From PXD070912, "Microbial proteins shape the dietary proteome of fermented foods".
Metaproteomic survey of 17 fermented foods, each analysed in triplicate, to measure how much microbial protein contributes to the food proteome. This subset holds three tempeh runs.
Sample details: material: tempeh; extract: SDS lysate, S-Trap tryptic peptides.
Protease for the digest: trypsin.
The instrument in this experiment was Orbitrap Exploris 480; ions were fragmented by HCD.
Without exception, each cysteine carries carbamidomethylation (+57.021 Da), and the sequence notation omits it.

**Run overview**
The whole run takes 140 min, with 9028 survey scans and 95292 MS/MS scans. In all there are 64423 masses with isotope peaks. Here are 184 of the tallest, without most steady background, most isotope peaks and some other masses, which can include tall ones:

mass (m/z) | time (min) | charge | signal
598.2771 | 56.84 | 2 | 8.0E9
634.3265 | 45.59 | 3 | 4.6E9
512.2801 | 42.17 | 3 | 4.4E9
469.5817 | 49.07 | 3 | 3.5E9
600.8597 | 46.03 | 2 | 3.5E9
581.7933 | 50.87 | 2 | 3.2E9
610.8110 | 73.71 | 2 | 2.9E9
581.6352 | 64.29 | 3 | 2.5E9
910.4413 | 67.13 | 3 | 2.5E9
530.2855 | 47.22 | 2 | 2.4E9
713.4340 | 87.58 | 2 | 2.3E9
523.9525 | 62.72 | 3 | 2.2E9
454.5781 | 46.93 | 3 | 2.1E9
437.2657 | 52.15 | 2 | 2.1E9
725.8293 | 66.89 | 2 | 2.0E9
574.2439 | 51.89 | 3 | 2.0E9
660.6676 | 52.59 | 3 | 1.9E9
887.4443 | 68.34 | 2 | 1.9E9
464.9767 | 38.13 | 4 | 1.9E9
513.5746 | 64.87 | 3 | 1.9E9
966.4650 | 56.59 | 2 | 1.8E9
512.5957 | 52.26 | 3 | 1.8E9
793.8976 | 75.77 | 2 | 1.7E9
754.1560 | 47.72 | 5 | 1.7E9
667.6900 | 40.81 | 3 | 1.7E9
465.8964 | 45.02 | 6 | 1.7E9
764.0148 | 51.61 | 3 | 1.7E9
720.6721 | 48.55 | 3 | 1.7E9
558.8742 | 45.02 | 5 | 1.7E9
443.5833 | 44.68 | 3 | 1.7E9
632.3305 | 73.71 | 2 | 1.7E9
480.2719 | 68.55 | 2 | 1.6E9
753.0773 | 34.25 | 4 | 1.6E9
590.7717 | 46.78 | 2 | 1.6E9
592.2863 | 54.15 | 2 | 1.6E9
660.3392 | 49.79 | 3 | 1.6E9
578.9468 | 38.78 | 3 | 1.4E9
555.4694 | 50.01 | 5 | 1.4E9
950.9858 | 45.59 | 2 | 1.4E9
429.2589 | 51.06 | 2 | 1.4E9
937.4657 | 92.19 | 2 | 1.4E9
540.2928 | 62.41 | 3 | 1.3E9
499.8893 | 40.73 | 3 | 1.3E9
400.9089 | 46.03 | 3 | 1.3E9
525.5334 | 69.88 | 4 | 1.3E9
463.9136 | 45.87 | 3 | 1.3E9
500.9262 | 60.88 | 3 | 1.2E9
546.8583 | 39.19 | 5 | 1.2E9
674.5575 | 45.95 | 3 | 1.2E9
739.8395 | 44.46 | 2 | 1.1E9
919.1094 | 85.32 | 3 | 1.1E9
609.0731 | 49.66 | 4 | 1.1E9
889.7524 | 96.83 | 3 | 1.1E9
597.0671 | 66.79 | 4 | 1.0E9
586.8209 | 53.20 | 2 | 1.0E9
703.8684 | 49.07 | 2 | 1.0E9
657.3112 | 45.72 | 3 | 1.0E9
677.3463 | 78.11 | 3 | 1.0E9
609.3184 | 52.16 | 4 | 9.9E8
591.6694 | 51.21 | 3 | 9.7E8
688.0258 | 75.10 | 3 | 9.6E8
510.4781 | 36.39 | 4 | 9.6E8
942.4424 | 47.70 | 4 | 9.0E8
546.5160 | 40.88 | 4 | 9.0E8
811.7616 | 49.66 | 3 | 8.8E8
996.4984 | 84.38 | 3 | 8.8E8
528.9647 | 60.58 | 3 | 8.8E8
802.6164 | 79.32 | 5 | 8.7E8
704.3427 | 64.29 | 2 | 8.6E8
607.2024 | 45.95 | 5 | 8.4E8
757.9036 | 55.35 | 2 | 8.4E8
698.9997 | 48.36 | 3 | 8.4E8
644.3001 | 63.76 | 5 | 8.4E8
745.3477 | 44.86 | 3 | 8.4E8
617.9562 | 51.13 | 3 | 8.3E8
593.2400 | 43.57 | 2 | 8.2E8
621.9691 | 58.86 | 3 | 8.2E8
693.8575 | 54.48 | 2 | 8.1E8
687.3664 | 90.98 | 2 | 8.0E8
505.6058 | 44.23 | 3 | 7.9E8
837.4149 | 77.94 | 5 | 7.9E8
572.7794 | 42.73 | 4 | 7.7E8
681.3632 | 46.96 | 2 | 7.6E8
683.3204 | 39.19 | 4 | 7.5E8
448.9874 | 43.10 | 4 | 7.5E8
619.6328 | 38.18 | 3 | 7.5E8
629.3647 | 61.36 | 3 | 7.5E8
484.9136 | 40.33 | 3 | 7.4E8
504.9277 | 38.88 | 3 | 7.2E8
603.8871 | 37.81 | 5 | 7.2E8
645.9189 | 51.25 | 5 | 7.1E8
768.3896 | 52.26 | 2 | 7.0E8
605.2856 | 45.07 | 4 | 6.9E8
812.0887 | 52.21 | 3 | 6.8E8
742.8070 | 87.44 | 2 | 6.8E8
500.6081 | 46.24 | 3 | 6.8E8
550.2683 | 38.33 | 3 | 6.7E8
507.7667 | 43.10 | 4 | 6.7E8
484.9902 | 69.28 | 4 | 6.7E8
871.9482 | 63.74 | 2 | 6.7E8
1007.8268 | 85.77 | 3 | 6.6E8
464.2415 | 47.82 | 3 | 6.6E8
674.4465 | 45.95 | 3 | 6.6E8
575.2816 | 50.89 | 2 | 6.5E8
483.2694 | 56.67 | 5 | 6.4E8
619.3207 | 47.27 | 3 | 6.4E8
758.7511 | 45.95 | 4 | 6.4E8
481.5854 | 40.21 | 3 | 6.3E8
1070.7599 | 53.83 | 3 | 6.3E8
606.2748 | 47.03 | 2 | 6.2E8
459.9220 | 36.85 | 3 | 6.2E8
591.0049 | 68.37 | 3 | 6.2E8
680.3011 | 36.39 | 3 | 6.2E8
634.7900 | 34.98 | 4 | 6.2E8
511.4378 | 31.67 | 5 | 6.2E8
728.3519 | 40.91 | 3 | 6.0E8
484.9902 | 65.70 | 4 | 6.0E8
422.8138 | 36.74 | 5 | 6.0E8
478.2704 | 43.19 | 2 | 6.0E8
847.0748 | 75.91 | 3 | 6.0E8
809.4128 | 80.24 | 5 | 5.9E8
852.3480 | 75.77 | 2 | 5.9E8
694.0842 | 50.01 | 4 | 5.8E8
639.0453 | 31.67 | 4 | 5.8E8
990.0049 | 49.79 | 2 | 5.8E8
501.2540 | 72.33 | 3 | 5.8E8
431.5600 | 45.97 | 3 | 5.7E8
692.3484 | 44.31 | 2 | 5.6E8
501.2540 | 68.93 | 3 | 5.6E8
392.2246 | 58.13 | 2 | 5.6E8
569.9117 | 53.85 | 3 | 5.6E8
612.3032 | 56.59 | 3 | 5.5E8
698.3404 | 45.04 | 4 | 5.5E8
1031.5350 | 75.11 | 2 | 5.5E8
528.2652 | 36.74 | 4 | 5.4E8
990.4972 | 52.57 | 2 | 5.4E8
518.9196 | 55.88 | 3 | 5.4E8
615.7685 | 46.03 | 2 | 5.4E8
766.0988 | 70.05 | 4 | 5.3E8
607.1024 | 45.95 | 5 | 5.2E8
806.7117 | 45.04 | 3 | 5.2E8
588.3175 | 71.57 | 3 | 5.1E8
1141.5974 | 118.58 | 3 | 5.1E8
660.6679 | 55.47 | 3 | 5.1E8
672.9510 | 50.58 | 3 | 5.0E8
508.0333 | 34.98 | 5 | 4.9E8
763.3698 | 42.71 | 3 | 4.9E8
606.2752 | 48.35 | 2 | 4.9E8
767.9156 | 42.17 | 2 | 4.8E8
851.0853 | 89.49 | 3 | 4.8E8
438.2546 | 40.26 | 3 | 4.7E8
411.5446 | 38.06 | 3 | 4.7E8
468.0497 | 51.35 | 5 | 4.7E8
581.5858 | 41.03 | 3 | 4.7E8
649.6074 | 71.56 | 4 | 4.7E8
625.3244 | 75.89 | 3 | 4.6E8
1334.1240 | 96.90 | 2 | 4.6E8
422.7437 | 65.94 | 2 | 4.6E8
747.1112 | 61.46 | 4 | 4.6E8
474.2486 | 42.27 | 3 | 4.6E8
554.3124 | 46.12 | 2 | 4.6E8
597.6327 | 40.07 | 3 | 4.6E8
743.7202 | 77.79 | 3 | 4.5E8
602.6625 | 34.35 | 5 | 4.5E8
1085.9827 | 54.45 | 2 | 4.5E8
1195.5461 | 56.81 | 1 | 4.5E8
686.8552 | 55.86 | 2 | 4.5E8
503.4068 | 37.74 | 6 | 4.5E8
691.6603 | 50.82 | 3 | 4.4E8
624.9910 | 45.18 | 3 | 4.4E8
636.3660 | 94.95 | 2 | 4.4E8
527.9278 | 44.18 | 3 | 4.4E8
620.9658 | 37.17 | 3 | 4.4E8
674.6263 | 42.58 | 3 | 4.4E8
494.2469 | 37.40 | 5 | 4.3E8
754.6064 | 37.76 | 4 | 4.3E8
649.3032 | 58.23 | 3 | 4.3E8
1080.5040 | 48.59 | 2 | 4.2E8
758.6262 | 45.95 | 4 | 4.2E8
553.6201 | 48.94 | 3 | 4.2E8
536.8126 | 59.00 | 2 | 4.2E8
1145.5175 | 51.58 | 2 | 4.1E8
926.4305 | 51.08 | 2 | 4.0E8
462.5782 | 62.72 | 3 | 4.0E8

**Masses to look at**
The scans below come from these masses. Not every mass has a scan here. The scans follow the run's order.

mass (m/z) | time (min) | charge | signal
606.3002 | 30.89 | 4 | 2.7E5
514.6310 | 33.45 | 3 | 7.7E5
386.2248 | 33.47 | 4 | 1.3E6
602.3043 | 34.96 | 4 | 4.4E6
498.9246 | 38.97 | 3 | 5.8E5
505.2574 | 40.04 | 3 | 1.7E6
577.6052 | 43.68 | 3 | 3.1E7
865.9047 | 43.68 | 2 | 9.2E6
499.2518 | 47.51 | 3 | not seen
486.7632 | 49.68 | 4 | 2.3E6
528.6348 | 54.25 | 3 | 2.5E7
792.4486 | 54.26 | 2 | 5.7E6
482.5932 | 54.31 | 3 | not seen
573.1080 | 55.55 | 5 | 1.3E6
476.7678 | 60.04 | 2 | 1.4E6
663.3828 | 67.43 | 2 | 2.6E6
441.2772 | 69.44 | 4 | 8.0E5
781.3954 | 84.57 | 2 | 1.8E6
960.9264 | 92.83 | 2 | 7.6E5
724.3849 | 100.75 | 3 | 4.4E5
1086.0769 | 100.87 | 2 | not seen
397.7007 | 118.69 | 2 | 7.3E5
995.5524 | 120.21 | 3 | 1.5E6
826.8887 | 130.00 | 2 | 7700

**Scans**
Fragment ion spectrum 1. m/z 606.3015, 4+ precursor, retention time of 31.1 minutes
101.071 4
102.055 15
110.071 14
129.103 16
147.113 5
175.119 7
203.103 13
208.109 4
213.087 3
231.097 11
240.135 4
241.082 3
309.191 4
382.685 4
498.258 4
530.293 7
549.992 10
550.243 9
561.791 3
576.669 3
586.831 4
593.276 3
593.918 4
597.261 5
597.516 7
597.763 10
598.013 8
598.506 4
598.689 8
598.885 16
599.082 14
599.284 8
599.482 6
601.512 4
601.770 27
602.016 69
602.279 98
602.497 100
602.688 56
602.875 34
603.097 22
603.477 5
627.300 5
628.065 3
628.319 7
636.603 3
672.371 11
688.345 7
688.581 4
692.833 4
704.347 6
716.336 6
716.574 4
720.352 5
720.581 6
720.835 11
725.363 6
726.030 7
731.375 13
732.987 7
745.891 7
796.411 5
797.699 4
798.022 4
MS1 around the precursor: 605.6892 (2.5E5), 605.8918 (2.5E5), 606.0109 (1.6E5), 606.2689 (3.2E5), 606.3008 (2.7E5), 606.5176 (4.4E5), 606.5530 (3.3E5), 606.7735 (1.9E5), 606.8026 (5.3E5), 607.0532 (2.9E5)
Labelled peaks: y1-H2O (129.103), immonium E (102.055), a2 (203.103), y20^3 (731.375), y13^2 (672.371), b2 (231.097), y19^3 (688.345), y10^2 (530.293), y14^2 (745.891), y15^2 (796.411), y1 (147.113), y11^2 (586.831), immonium Q (101.071), b2-H2O (213.087)
ID: TEEKTNQTM(+15.99)GNIGEKAQAAKEK
How sure: 90%

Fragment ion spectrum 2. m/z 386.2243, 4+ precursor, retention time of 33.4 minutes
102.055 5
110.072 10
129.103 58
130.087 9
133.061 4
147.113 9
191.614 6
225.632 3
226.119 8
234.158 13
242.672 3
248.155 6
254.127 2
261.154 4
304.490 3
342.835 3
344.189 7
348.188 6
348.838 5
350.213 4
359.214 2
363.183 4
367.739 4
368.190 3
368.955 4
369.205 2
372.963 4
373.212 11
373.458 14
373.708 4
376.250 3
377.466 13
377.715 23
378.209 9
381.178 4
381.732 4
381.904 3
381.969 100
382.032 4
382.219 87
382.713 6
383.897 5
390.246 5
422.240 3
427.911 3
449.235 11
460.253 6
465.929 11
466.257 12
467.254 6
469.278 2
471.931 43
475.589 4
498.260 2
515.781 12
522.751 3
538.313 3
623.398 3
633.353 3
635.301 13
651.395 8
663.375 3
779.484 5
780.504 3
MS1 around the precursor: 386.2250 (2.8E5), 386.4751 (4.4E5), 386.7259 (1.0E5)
Labelled peaks: parent-NH3^4 (381.969), b3-NH3 (382.219), y1-H2O (129.103), y13^3 (471.931), y6 (635.301), y10^2 (515.781), y4 (449.235), b13^3 (465.929), y1-NH3 (130.087), y1 (147.113), b2-NH3 (226.119), y10^3 (344.189), y3 (348.188), b3-NH3^2 (191.614), b4-NH3^2 (248.155), y9^2 (467.254), immonium E (102.055), b7 (779.484), b7^2 (390.246), b7-NH3^2 (381.732), y2 (261.154), b12^3 (427.911)
ID: KNRLPGLKGETSNK
How sure: 99%

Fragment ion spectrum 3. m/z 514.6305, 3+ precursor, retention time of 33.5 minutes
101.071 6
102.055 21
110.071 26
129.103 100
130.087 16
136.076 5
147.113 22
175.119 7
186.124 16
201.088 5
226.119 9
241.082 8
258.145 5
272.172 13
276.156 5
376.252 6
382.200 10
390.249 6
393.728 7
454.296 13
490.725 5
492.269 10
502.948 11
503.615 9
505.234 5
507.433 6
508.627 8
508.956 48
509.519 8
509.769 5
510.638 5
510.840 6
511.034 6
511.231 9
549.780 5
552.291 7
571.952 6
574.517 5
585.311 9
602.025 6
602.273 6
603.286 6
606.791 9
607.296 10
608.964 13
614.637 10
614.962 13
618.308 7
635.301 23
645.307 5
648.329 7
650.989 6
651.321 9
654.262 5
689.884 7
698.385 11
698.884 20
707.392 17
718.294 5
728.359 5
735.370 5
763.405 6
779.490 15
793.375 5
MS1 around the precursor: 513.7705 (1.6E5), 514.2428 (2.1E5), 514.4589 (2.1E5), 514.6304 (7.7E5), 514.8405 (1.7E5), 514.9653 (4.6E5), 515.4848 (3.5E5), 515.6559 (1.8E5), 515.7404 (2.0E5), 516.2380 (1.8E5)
Same neutral mass as scan 2, in a different charge state and at about the same time. The peaks in common include scan 2's b7, b7^2, y1 and y6.
Labelled peaks: y1-H2O (129.103), parent-NH3^3 (508.956), y6 (635.301), y1 (147.113), immonium E (102.055), y13-NH3^2 (698.884), y13^2 (707.392), y1-NH3 (130.087), b7 (779.490), b8^2 (454.296), b13^2 (698.385), y7^2 (382.200), b2-NH3 (226.119), parent-H2O^3 (508.627), b13-NH3^2 (689.884), b7^2 (390.249)
ID: KNRLPGLKGETSNK
How sure: 90%

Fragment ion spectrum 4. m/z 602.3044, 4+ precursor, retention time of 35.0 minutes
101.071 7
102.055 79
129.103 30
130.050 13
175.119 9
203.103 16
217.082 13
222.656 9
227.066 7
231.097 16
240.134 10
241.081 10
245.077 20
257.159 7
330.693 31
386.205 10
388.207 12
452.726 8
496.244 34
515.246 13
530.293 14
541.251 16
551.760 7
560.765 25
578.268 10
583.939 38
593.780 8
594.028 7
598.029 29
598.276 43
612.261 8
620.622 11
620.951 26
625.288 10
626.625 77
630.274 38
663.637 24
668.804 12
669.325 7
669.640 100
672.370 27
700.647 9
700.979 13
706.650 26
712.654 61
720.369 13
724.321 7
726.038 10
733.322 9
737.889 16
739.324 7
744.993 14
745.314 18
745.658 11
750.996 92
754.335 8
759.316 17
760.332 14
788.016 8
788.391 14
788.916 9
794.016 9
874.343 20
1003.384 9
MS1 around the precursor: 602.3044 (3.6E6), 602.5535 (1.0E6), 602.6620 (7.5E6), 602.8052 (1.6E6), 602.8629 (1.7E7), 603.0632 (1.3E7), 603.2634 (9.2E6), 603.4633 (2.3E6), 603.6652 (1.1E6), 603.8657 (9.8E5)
Compared with scan 1, this peptide measures about 15.99 Da lighter. The peaks in common include scan 1's b2, y10^2 and y13^2. Moved by the same mass, divided by the ion's charge: that scan's y14^2 to 737.889, y20^3 to 726.038.
Labelled peaks: immonium E (102.055), y1-H2O (129.103), y13^2 (672.370), b2 (231.097), y14^2 (737.889), a2 (203.103), y10^2 (530.293), y20^3 (726.038), b16^3 (578.268), immonium Q (101.071)
ID: TEEKTNQTMGNIGEKAQAAKEK
How sure: 90%
Likely interfering peptide: KQEEDEDEEQQRESEESEDSELRR (5+), giving y1 (175.119), b2 (257.159), b3 (386.205), b4 (515.246), b5 (630.274), b6 (759.316), b7 (874.343), b8 (1003.384)

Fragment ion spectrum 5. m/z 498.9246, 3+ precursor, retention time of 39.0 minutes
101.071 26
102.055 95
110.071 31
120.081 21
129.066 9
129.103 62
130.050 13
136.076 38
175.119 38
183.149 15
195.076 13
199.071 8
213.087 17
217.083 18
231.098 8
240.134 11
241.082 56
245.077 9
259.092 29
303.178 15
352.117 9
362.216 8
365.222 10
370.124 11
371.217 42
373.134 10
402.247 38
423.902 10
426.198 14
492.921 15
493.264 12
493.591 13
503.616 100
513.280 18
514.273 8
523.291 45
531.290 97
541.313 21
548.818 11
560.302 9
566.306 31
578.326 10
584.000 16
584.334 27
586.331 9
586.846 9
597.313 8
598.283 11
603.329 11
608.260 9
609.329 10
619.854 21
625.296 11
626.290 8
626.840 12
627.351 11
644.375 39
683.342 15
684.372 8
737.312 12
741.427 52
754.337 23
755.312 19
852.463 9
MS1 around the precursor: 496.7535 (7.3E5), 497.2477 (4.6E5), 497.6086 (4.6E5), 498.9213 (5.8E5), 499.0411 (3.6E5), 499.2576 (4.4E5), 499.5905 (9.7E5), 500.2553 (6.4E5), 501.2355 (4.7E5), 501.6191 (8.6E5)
Labelled peaks: y4 (531.290), immonium E (102.055), y6 (741.427), y6^2 (371.217), y5 (644.375), y3 (402.247), y1 (175.119), a1 (101.071), b6 (754.337), b2-H2O^2 (120.081), y4-H2O (513.280), parent-H2O^3 (492.921), y2 (303.178), b7^2 (426.198), b6-NH3 (737.312), EEE(-18.01) internal (370.124), y5-NH3 (627.351), b5-H2O (625.296), b2-NH3 (240.134), EEE(-18.01)-H2O internal (352.117), y7 (852.463), y6-H2O^2 (362.216)
ID: QKQEEE(-18.01)PLEVQR
How sure: 40%
Alternatives: QKQEE(-18.01)EPLEVQR (prob. 30%); QKQE(-18.01)EEPLEVQR (prob. 20%)

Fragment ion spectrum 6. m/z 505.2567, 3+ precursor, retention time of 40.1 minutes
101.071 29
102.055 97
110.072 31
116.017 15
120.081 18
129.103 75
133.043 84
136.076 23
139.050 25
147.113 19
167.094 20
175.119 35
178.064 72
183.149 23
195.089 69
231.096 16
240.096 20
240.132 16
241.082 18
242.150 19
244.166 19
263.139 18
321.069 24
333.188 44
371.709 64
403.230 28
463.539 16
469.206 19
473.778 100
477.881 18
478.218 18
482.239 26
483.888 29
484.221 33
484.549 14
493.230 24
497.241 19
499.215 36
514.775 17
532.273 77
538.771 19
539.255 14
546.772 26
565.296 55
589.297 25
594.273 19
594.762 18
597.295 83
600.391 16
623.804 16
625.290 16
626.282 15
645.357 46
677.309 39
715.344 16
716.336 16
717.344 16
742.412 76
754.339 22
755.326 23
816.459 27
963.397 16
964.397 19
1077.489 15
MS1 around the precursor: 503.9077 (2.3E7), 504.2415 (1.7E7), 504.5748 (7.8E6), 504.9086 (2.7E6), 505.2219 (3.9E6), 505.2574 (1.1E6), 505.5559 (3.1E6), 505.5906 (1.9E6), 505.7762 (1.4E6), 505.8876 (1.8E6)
Labelled peaks: immonium E (102.055), y4 (532.273), y6 (742.412), y6^2 (371.709), y5 (645.357), y1 (175.119), a1 (101.071), y3 (403.230), b6-NH3 (755.326), b6-H2O (754.339), b4-NH3 (497.241), b2-H2O^2 (120.081), b2-NH3 (240.132), b5-H2O (625.290), b5-NH3 (626.282)
ID: QKQEEEPLEVQ(+0.98)R
How sure: 90%

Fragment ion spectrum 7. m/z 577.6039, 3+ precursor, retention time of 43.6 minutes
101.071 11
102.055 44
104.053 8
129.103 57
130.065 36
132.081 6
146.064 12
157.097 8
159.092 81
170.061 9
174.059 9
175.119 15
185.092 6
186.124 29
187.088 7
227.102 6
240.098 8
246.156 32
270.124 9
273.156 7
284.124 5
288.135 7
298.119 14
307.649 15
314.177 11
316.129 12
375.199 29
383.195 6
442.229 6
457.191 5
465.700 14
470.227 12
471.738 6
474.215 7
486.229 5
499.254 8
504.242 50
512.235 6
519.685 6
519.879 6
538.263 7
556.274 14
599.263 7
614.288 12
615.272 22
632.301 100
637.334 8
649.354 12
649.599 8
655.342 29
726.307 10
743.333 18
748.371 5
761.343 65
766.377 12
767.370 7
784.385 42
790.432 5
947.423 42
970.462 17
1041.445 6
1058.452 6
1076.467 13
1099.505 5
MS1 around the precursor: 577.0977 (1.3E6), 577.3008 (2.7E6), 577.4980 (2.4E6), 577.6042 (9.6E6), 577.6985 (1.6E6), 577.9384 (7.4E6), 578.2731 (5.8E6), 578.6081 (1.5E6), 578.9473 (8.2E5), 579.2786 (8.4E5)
Labelled peaks: y5 (632.301), immonium W (159.092), y6 (761.343), GV-CO internal (129.103), y4 (504.242), immonium E (102.055), y7 (947.423), b8 (784.385), y2 (246.156), b7 (655.342), y3 (375.199), b2 (186.124), y5-NH3 (615.272), b13^2 (743.333), b9 (970.462), y1 (175.119), y5-H2O^2 (307.649), b6 (556.274), EW-H2O internal (298.119), y7-NH3^2 (465.700), y8 (1076.467), b8-H2O (766.377), b11^2 (614.288), EW internal (316.129), immonium Q (101.071), b6-NH3^2 (270.124), GV internal (157.097), b7-H2O (637.334), b5 (499.254), b3 (273.156), EW-CO internal (288.135), y7^2 (474.215), b6-H2O (538.263), y8-H2O (1058.452), KSPE internal (442.229), PE internal (227.102), PEGVE internal (512.235), PEGV internal (383.195), SP internal (185.092), y4-H2O (486.229), PEG internal (284.124), b10 (1099.505)
ID: GKSPEGVEWEQEEAR
How sure: 99%

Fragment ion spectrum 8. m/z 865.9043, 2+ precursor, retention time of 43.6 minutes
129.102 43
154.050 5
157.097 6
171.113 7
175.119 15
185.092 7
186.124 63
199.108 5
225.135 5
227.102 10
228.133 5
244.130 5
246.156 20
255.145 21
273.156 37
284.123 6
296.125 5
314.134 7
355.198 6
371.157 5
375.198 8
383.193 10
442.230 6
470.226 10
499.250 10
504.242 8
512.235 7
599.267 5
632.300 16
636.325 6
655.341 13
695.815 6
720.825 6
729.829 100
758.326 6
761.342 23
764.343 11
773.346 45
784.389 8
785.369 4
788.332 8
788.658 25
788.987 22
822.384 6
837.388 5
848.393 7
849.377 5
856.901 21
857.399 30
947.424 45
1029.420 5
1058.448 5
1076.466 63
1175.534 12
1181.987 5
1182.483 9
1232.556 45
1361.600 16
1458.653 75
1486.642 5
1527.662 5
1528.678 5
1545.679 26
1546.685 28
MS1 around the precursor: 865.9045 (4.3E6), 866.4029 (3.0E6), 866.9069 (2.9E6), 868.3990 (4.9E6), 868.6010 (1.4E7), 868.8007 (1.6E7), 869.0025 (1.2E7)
Same neutral mass as scan 7, in a different charge state and at about the same time. The peaks in common include scan 7's y1, y2, y3, y4, y5, y6, y7 and y8.
Labelled peaks: y12^2 (729.829), y12 (1458.653), b2 (186.124), y8 (1076.466), y13^2 (773.346), y10 (1232.556), y7 (947.424), GV-CO internal (129.102), b3 (273.156), parent-NH3^2 (857.399), y13+i (1546.685), y13 (1545.679), y6 (761.342), parent-H2O^2 (856.901), b3-H2O (255.145), y2 (246.156), y11 (1361.600), y5 (632.300), y1 (175.119), b7 (655.341), y9 (1175.534), y13-H2O^2 (764.343), PEGV internal (383.193), PE internal (227.102), b5 (499.250), b8 (784.389), y3 (375.198), y4 (504.242), SP internal (185.092), SPE internal (314.134), PEGVE internal (512.235), PEG internal (284.123), KSPE internal (442.230), GV internal (157.097), y12-H2O^2 (720.825), SPEG internal (371.157), y13-H2O+i (1528.678), PE-CO internal (199.108), y8-H2O (1058.448), y13-H2O (1527.662), SPE-H2O internal (296.125), y14^2 (837.388)
ID: GKSPEGVEWEQEEAR
How sure: 99%

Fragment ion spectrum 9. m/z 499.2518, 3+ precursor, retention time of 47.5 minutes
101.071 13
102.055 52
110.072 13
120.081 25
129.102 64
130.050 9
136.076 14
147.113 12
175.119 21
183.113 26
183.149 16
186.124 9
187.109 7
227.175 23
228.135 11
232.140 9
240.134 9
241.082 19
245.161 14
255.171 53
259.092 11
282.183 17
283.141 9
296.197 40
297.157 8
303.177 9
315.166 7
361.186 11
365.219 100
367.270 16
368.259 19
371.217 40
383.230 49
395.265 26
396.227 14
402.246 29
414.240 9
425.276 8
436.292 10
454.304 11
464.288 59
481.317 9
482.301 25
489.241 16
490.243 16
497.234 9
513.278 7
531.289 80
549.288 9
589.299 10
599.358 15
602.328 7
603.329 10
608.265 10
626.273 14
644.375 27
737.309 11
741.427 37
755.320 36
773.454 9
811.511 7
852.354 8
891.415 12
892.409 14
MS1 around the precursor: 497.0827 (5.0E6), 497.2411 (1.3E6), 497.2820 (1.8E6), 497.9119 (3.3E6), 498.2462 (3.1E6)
Labelled peaks: y4 (531.289), immonium E (102.055), y6^2 (371.217), y6 (741.427), b6 (755.320), y3 (402.246), y5 (644.375), y1 (175.119), b5 (626.273), immonium Q (101.071), b6-H2O (737.309), b5-H2O (608.265), b4 (497.234), y2 (303.177), b2 (240.134), y4-H2O (513.278)
ID: (-17.03)-QKQEEEPLEVQR
How sure: 99%

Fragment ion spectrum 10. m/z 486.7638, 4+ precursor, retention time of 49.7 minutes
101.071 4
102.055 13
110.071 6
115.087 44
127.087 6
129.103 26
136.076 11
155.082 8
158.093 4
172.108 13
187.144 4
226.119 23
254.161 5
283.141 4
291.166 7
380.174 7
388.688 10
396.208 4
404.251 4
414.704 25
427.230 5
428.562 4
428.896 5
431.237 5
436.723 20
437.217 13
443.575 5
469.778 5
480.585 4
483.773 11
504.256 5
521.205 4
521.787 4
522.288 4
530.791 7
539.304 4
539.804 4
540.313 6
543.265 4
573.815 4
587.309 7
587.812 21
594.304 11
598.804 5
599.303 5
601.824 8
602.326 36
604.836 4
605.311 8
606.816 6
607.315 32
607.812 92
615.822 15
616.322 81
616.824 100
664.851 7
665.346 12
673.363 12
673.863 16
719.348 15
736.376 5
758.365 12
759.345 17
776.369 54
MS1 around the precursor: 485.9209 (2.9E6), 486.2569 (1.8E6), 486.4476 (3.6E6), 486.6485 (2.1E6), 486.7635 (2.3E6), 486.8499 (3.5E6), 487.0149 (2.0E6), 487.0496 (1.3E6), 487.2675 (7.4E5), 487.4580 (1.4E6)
Labelled peaks: y6-NH3 (719.348), immonium E (102.055), immonium Y (136.076), b9^2 (483.773), y4 (594.304), b10^2 (540.313), y6 (736.376), b8^2 (427.230), y3 (431.237), immonium Q (101.071), b11^2 (604.836), y1-NH3 (158.093)
ID: AKREEAAPLIEAAYQQR
How sure: 90%

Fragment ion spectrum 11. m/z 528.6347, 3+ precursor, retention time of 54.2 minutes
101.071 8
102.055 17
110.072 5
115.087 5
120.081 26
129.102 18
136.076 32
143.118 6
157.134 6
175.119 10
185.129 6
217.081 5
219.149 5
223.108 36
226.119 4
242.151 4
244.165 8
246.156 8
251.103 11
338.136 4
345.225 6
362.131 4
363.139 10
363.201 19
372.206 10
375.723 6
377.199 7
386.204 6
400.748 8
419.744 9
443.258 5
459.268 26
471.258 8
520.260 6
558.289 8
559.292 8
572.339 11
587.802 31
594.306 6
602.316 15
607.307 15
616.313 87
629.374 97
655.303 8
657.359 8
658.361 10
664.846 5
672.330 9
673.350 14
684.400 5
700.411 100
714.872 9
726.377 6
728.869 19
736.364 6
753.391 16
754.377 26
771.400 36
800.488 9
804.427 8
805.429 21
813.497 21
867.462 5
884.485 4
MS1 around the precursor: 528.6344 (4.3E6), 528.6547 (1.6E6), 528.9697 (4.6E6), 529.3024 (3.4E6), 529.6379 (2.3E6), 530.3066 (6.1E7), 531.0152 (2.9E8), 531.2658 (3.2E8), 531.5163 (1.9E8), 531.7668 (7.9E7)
Labelled peaks: y7 (700.411), y6 (629.374), b8 (771.400), y4 (459.268), b8-NH3 (754.377), y8 (813.497), b8-H2O (753.391), y1 (175.119), b7 (672.330), b7-NH3 (655.303), a1 (101.071), y2 (246.156), b8-H2O^2 (377.199), IA internal (185.129), y3 (345.225), IA-CO internal (157.134), b8^2 (386.204), b9-NH3 (867.462), b9 (884.485), IAG internal (242.151)
ID: QATKDAGVIAGLNVAR
How sure: 99%

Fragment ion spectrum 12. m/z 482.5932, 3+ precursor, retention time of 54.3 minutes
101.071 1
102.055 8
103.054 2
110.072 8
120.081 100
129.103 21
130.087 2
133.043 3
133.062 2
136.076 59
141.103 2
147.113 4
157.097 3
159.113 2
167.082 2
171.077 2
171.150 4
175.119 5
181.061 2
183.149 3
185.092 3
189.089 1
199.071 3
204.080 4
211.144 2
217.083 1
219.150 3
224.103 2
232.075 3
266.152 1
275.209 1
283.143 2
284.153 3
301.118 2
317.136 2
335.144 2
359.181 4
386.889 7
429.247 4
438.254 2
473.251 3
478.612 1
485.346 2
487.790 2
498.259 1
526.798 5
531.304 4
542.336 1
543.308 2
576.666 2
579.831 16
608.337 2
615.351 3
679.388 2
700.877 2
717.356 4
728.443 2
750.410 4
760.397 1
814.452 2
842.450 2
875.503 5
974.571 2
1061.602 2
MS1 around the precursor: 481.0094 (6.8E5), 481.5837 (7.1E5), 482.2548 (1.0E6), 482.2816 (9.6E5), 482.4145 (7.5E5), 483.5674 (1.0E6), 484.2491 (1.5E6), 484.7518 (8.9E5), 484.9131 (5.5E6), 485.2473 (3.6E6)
Labelled peaks: immonium F (120.081), y1-H2O (129.103), y10^2 (579.831), a1 (102.055), y10^3 (386.889), y7 (875.503), y1 (147.113), y9^2 (531.304), y7-H2O^2 (429.247), y11^2 (615.351), b2-H2O (199.071), PS internal (185.092), PI-CO internal (183.149), PS-CO internal (157.097), y9 (1061.602), y1-NH3 (130.087), y4 (485.346), y7^2 (438.254), y8 (974.571), PS-H2O internal (167.082), y8^2 (487.790), PI internal (211.144), y2 (275.209), a2 (189.089), b2 (217.083)
ID: ESAPSVFENPIKK
How sure: 99%

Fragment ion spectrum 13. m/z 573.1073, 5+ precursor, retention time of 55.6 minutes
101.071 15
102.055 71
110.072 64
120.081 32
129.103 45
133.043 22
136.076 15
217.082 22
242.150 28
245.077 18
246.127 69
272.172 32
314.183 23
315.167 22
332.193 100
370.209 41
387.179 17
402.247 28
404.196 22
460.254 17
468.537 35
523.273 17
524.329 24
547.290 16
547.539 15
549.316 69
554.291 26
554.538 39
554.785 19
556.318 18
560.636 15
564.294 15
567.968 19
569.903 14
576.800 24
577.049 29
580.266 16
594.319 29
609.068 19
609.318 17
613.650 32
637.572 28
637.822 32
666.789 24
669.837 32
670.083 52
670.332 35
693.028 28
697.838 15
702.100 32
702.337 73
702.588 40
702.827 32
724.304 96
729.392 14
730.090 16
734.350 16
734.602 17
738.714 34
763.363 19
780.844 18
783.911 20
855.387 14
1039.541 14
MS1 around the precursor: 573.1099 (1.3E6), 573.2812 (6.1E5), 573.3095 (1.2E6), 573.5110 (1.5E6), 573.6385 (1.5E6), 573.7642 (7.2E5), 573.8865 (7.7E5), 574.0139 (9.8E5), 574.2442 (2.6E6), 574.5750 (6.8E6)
Labelled peaks: immonium E (102.055), y5 (549.316), immonium H (110.072), b6^2 (370.209), b20^3 (738.714), b2-NH3^2 (120.081), y17^3 (594.319), y4 (402.247), b19^3 (693.028), y15^2 (783.911), y16^3 (560.636)
ID: VREPKEENVTLGPAVRDGEHVFGVAR
How sure: 90%

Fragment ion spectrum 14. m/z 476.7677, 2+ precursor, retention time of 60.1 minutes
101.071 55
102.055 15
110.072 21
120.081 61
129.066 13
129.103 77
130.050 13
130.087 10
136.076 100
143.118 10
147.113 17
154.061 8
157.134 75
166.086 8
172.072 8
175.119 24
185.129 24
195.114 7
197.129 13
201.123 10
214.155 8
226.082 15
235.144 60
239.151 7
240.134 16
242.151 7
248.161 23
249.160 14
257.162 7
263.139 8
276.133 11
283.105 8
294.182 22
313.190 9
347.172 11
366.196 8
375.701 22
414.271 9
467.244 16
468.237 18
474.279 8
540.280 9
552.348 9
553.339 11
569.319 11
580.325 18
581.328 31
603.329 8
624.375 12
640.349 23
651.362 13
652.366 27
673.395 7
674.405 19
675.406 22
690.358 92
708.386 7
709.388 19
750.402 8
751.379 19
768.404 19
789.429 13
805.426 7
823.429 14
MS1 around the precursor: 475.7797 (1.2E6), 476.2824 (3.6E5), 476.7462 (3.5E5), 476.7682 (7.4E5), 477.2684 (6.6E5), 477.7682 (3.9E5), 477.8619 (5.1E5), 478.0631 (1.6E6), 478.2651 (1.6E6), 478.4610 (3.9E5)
Labelled peaks: a2 (157.134), immonium F (120.081), immonium Q (101.071), b2 (185.129), y5 (640.349), y2 (294.182), y6-NH3 (751.379), y6 (768.404), y4 (569.319), QAF internal (347.172), b3 (313.190), y1 (166.086)
ID: ALQAFQKF
How sure: 70%

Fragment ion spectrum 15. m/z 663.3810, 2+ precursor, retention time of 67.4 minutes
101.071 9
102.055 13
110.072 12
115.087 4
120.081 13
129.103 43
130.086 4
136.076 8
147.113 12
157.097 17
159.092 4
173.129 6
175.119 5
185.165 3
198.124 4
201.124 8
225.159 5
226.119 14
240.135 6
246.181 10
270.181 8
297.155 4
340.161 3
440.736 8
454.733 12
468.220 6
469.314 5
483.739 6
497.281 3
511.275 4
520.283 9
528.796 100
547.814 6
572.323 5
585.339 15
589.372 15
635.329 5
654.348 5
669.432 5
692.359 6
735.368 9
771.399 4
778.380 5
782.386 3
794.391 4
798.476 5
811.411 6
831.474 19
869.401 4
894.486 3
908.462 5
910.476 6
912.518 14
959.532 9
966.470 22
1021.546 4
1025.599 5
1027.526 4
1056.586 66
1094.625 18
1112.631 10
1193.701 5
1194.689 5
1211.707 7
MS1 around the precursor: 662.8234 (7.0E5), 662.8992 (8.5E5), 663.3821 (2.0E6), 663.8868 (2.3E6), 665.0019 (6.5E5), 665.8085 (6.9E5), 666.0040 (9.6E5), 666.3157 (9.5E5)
Labelled peaks: y9^2 (528.796), y9 (1056.586), a2 (129.103), y7 (831.474), b2 (157.097), y10^2 (585.339), y5 (589.372), PQ internal (226.119), immonium F (120.081), y1 (147.113), y2 (246.181), y8 (959.532), y9-NH3^2 (520.283), immonium Q (101.071), b3 (270.181), PQNQ internal (468.220), y1-NH3 (130.086), PQ-CO internal (198.124), PQN internal (340.161)
ID: GVLPQNQPFVVK
How sure: 99%

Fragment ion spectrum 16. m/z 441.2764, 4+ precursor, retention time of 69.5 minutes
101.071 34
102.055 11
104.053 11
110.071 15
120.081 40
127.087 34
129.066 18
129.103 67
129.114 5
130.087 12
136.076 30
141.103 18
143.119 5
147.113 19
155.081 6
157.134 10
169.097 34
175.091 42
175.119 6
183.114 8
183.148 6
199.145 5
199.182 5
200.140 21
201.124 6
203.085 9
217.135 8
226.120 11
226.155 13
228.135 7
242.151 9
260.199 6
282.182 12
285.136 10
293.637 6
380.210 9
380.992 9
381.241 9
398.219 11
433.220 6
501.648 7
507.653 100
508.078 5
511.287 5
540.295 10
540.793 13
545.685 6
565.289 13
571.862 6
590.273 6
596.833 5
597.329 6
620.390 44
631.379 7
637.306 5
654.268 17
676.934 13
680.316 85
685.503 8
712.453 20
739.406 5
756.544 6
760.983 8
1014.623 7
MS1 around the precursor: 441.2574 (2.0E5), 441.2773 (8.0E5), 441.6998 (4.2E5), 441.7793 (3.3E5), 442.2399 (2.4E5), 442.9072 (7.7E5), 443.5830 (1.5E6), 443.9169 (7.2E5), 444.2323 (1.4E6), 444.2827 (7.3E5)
Labelled peaks: y14^3 (507.653), y1-H2O (129.103), y11^2 (620.390), a2 (101.071), y13^2 (712.453), y1 (147.113), b2 (129.066), y12^2 (676.934), AIP internal (282.182), y1-NH3 (130.087), immonium E (102.055), y14^4+i (381.241), b3 (242.151), y14^4 (380.992), y14^2 (760.983), y6 (685.503), y9 (1014.623), y2 (260.199), y7 (756.544), y10^2 (571.862)
ID: GAIPALPKEEAALKLIK
How sure: 99%

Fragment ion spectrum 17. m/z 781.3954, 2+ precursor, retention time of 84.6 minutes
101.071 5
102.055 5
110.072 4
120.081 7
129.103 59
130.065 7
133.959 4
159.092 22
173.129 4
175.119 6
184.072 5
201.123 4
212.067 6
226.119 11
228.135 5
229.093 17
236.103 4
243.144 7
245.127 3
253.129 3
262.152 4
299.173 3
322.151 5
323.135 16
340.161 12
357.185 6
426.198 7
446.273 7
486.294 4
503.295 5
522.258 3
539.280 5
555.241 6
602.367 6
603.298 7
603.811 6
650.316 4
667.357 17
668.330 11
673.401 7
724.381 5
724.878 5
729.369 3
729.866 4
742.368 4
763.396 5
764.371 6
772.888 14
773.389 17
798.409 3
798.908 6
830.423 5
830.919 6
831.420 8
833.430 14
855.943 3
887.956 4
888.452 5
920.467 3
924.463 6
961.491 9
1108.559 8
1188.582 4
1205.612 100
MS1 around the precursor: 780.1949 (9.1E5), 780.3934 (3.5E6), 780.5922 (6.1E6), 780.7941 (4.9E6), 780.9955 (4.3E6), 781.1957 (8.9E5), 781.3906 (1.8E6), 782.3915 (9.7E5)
Labelled peaks: y11 (1205.612), parent-NH3^2+i (773.389), b2 (229.093), y12^2 (667.357), parent-NH3^2 (772.888), y8 (833.430), b3-NH3 (340.161), y9 (961.491), y10 (1108.559), y7 (673.401), y4 (446.273), immonium F (120.081), NK internal (243.144), y6 (602.367), b2-NH3 (212.067), y1 (175.119), b3 (357.185), immonium Q (101.071), AGV internal (228.135), y13^2+i (724.878), y13^2 (724.381), LS-CO internal (173.129), LS internal (201.123), y2 (262.152), y11-NH3 (1188.582), AGVA internal (299.173), b6 (729.369), y2-NH3 (245.127)
ID: NNKPFQCAGVALSR
How sure: 99%

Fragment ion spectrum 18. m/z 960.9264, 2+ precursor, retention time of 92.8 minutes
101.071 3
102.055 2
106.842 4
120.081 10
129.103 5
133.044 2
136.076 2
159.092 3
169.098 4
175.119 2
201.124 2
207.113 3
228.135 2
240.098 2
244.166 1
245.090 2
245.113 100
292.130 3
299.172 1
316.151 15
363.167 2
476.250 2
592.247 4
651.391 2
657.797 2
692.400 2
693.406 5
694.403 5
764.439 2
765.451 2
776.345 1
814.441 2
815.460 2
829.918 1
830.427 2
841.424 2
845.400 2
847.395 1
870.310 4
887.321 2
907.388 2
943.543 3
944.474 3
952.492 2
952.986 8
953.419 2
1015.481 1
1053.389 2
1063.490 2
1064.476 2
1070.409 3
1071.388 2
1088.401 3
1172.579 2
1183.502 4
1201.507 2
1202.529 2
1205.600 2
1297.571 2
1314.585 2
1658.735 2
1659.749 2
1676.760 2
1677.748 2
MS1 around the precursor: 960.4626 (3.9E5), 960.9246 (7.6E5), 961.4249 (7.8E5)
Labelled peaks: y2 (245.113), y3 (316.151), immonium F (120.081), b7-NH3 (870.310), AP internal (169.098), b11-H2O (1183.502), b10-H2O (1070.409), b10 (1088.401), SGF internal (292.130), a1 (101.071), b10-NH3 (1071.388), b11 (1201.507), SGFA internal (363.167), b16-H2O+i (1659.749), b12 (1314.585), b7 (887.321), b16 (1676.760), b2-NH3 (240.098), b16-H2O (1658.735), b12-NH3 (1297.571), immonium E (102.055), SI internal (201.124)
ID: QQEEENEGGSILSGFAPE
How sure: 90%

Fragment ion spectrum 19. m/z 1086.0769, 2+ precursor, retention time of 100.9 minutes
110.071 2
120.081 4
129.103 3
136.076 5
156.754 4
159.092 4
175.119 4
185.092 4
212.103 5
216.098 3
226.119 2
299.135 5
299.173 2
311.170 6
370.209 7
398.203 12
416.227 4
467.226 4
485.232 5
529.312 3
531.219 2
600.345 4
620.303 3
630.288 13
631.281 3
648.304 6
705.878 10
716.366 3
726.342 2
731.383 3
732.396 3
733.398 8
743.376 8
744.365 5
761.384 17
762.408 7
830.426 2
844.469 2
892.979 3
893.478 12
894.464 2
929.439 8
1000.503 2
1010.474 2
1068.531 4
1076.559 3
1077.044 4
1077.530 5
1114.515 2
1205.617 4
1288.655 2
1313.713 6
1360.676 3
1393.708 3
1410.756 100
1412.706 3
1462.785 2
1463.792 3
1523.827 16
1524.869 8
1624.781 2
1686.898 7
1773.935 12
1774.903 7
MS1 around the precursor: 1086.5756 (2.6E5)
Labelled peaks: y14 (1410.756), b7 (761.384), y15 (1523.827), b6-H2O (630.288), b4 (398.203), y17 (1773.935), y14^2 (705.878), b7-H2O (743.376), y16 (1686.898), a4 (370.209), PNV internal (311.170), b6 (648.304), y13 (1313.713), immonium Y (136.076), b7-NH3 (744.365), b5 (485.232), b3 (299.135), PN internal (212.103), b5-H2O (467.226), y4 (416.227), y1 (175.119), y6 (600.345), b2 (185.092), a6 (620.303), y14-NH3 (1393.708), b6-NH3 (631.281), y5 (529.312), y7 (731.383), y8 (844.469)
ID: SPNVSYLPGGQNLLMALGPSR
How sure: 90%

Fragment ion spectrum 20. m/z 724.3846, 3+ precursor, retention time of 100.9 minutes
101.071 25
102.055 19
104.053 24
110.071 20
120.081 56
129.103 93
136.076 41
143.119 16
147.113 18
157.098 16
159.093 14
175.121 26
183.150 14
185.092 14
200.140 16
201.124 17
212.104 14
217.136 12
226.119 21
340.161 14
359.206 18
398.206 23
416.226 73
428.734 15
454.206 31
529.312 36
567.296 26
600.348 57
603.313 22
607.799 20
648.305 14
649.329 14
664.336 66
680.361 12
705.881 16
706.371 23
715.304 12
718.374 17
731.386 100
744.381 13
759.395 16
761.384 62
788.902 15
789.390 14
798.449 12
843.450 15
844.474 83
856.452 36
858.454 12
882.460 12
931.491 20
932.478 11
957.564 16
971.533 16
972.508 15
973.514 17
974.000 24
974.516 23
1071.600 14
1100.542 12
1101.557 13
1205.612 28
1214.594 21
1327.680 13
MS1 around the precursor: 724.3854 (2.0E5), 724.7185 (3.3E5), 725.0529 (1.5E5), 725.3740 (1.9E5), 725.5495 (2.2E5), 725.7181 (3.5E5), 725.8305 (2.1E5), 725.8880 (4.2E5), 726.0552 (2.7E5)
Same neutral mass as scan 19, at another charge and at about the same time. The peaks in common include that scan's b7, y1, y4, y5, y6, y7, y8 and y14^2.
Labelled peaks: y7 (731.386), y8 (844.474), y4 (416.226), b7 (761.384), y6 (600.348), immonium Y (136.076), y5 (529.312), PGGQN internal (454.206), y1 (175.121), immonium Q (101.071), immonium M (104.053), b4 (398.206), b12 (1214.594), y3 (359.206), parent-H2O^3 (718.374), y9 (957.564), a2 (157.098), y14^2 (705.881), PN internal (212.104), y10 (1071.600), b6 (648.305), b2 (185.092), PGGQ internal (340.161), b13 (1327.680), b11 (1100.542)
ID: SPNVSYLPGGQNLLMALGPSR
How sure: 99%

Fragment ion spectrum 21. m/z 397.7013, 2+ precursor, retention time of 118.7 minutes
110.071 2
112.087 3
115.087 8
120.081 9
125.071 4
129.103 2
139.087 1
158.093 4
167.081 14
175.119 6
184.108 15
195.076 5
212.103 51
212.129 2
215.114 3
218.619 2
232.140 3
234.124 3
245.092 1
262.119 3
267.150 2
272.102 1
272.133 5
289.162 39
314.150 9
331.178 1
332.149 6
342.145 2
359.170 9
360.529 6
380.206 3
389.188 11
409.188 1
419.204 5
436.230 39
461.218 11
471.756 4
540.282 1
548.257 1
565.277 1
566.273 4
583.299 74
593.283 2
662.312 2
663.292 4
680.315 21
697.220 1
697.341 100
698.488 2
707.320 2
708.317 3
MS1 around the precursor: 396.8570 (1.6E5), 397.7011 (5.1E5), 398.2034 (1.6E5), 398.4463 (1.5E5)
Labelled peaks: y6 (697.341), y5 (583.299), b2 (212.103), y3 (289.162), y4 (436.230), y6-NH3 (680.315), a2 (184.108), parent-NH3^2 (389.188), immonium F (120.081), b3 (359.170), y1 (175.119), y4-NH3 (419.204), y3-NH3 (272.133), b2-NH3 (195.076), y1-NH3 (158.093), y5-NH3 (566.273), NF internal (262.119), y2 (232.140), NF-CO internal (234.124), immonium R-NH3 (112.087), y2-NH3 (215.114), b3-NH3 (342.145), y4^2 (218.619), NFF internal (409.188), a3 (331.178)
ID: PNFFGGR
How sure: 99%

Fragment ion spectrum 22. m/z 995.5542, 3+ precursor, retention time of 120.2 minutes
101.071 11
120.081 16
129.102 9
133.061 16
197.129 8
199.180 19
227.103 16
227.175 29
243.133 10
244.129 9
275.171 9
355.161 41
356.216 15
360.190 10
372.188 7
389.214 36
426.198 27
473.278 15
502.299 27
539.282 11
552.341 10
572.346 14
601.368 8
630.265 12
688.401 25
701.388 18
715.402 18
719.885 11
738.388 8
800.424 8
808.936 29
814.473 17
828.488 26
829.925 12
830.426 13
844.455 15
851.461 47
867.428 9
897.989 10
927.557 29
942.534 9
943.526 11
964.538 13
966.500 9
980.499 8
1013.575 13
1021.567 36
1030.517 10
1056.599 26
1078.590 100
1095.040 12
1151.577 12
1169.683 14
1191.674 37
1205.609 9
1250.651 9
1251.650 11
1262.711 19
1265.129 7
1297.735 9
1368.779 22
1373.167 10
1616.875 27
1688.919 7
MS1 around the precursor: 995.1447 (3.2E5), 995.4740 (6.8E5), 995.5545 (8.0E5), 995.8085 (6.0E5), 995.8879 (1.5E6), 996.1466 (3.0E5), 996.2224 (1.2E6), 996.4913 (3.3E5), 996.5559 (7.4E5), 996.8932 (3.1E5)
Labelled peaks: y10 (1078.590), y7 (851.461), PEQ internal (355.161), y11 (1191.674), y9 (1021.567), y3 (389.214), y15^2 (808.936), b8 (927.557), b2 (227.175), y15 (1616.875), QAPE internal (426.198), y4 (502.299), b9 (1056.599), b7 (828.488), y6 (688.401), b12 (1368.779), a2 (199.180), y12 (1262.711), b6 (715.402), PVYLVE internal (701.388), EP internal (227.103), y16^2 (844.455), PVYL internal (473.278), b3 (356.216), b10 (1169.683), PVYLV internal (572.346), y8 (964.538), PEQAL internal (539.282), immonium Q (101.071), LE internal (243.133), b5 (552.341), PVY internal (360.190), b11 (1297.735), y2 (275.171), y1-H2O (129.102), y5 (601.368), PV internal (197.129), y15-NH3^2 (800.424), y3-NH3 (372.188)
ID: LLEPVYLVEIQAPEQALGGIYSVLNQK
How sure: 99%

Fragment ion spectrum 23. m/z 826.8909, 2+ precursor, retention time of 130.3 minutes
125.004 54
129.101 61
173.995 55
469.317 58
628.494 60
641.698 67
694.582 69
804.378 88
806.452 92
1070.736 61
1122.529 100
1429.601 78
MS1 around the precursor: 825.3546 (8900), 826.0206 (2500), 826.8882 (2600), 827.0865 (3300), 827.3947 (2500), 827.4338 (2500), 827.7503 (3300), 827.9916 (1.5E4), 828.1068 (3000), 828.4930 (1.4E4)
Labelled peaks: y11 (1122.529), b8 (804.378)
ID: VTNSEATTNSTTSPSR
How sure: 50%

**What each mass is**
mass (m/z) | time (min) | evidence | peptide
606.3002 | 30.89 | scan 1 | TEEKTNQTM(+15.99)GNIGEKAQAAKEK
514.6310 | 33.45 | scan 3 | KNRLPGLKGETSNK
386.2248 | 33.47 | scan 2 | KNRLPGLKGETSNK
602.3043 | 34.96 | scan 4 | TEEKTNQTMGNIGEKAQAAKEK
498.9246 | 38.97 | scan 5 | QKQEEE(-18.01)PLEVQR (site uncertain)
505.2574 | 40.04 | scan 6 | QKQEEEPLEVQ(+0.98)R
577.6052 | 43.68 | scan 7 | GKSPEGVEWEQEEAR
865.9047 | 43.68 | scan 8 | GKSPEGVEWEQEEAR
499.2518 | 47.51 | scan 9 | (-17.03)-QKQEEEPLEVQR
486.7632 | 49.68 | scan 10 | AKREEAAPLIEAAYQQR
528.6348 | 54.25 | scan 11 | QATKDAGVIAGLNVAR
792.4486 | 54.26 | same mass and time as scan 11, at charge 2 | QATKDAGVIAGLNVAR
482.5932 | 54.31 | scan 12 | ESAPSVFENPIKK
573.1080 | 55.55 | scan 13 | VREPKEENVTLGPAVRDGEHVFGVAR
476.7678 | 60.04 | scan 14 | ALQAFQKF (uncertain)
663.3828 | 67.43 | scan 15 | GVLPQNQPFVVK
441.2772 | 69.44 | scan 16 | GAIPALPKEEAALKLIK
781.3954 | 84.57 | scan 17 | NNKPFQCAGVALSR
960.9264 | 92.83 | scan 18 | QQEEENEGGSILSGFAPE
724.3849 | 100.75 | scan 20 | SPNVSYLPGGQNLLMALGPSR
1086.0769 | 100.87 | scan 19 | SPNVSYLPGGQNLLMALGPSR
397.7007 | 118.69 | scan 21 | PNFFGGR
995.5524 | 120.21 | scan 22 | LLEPVYLVEIQAPEQALGGIYSVLNQK
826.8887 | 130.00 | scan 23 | VTNSEATTNSTTSPSR (uncertain)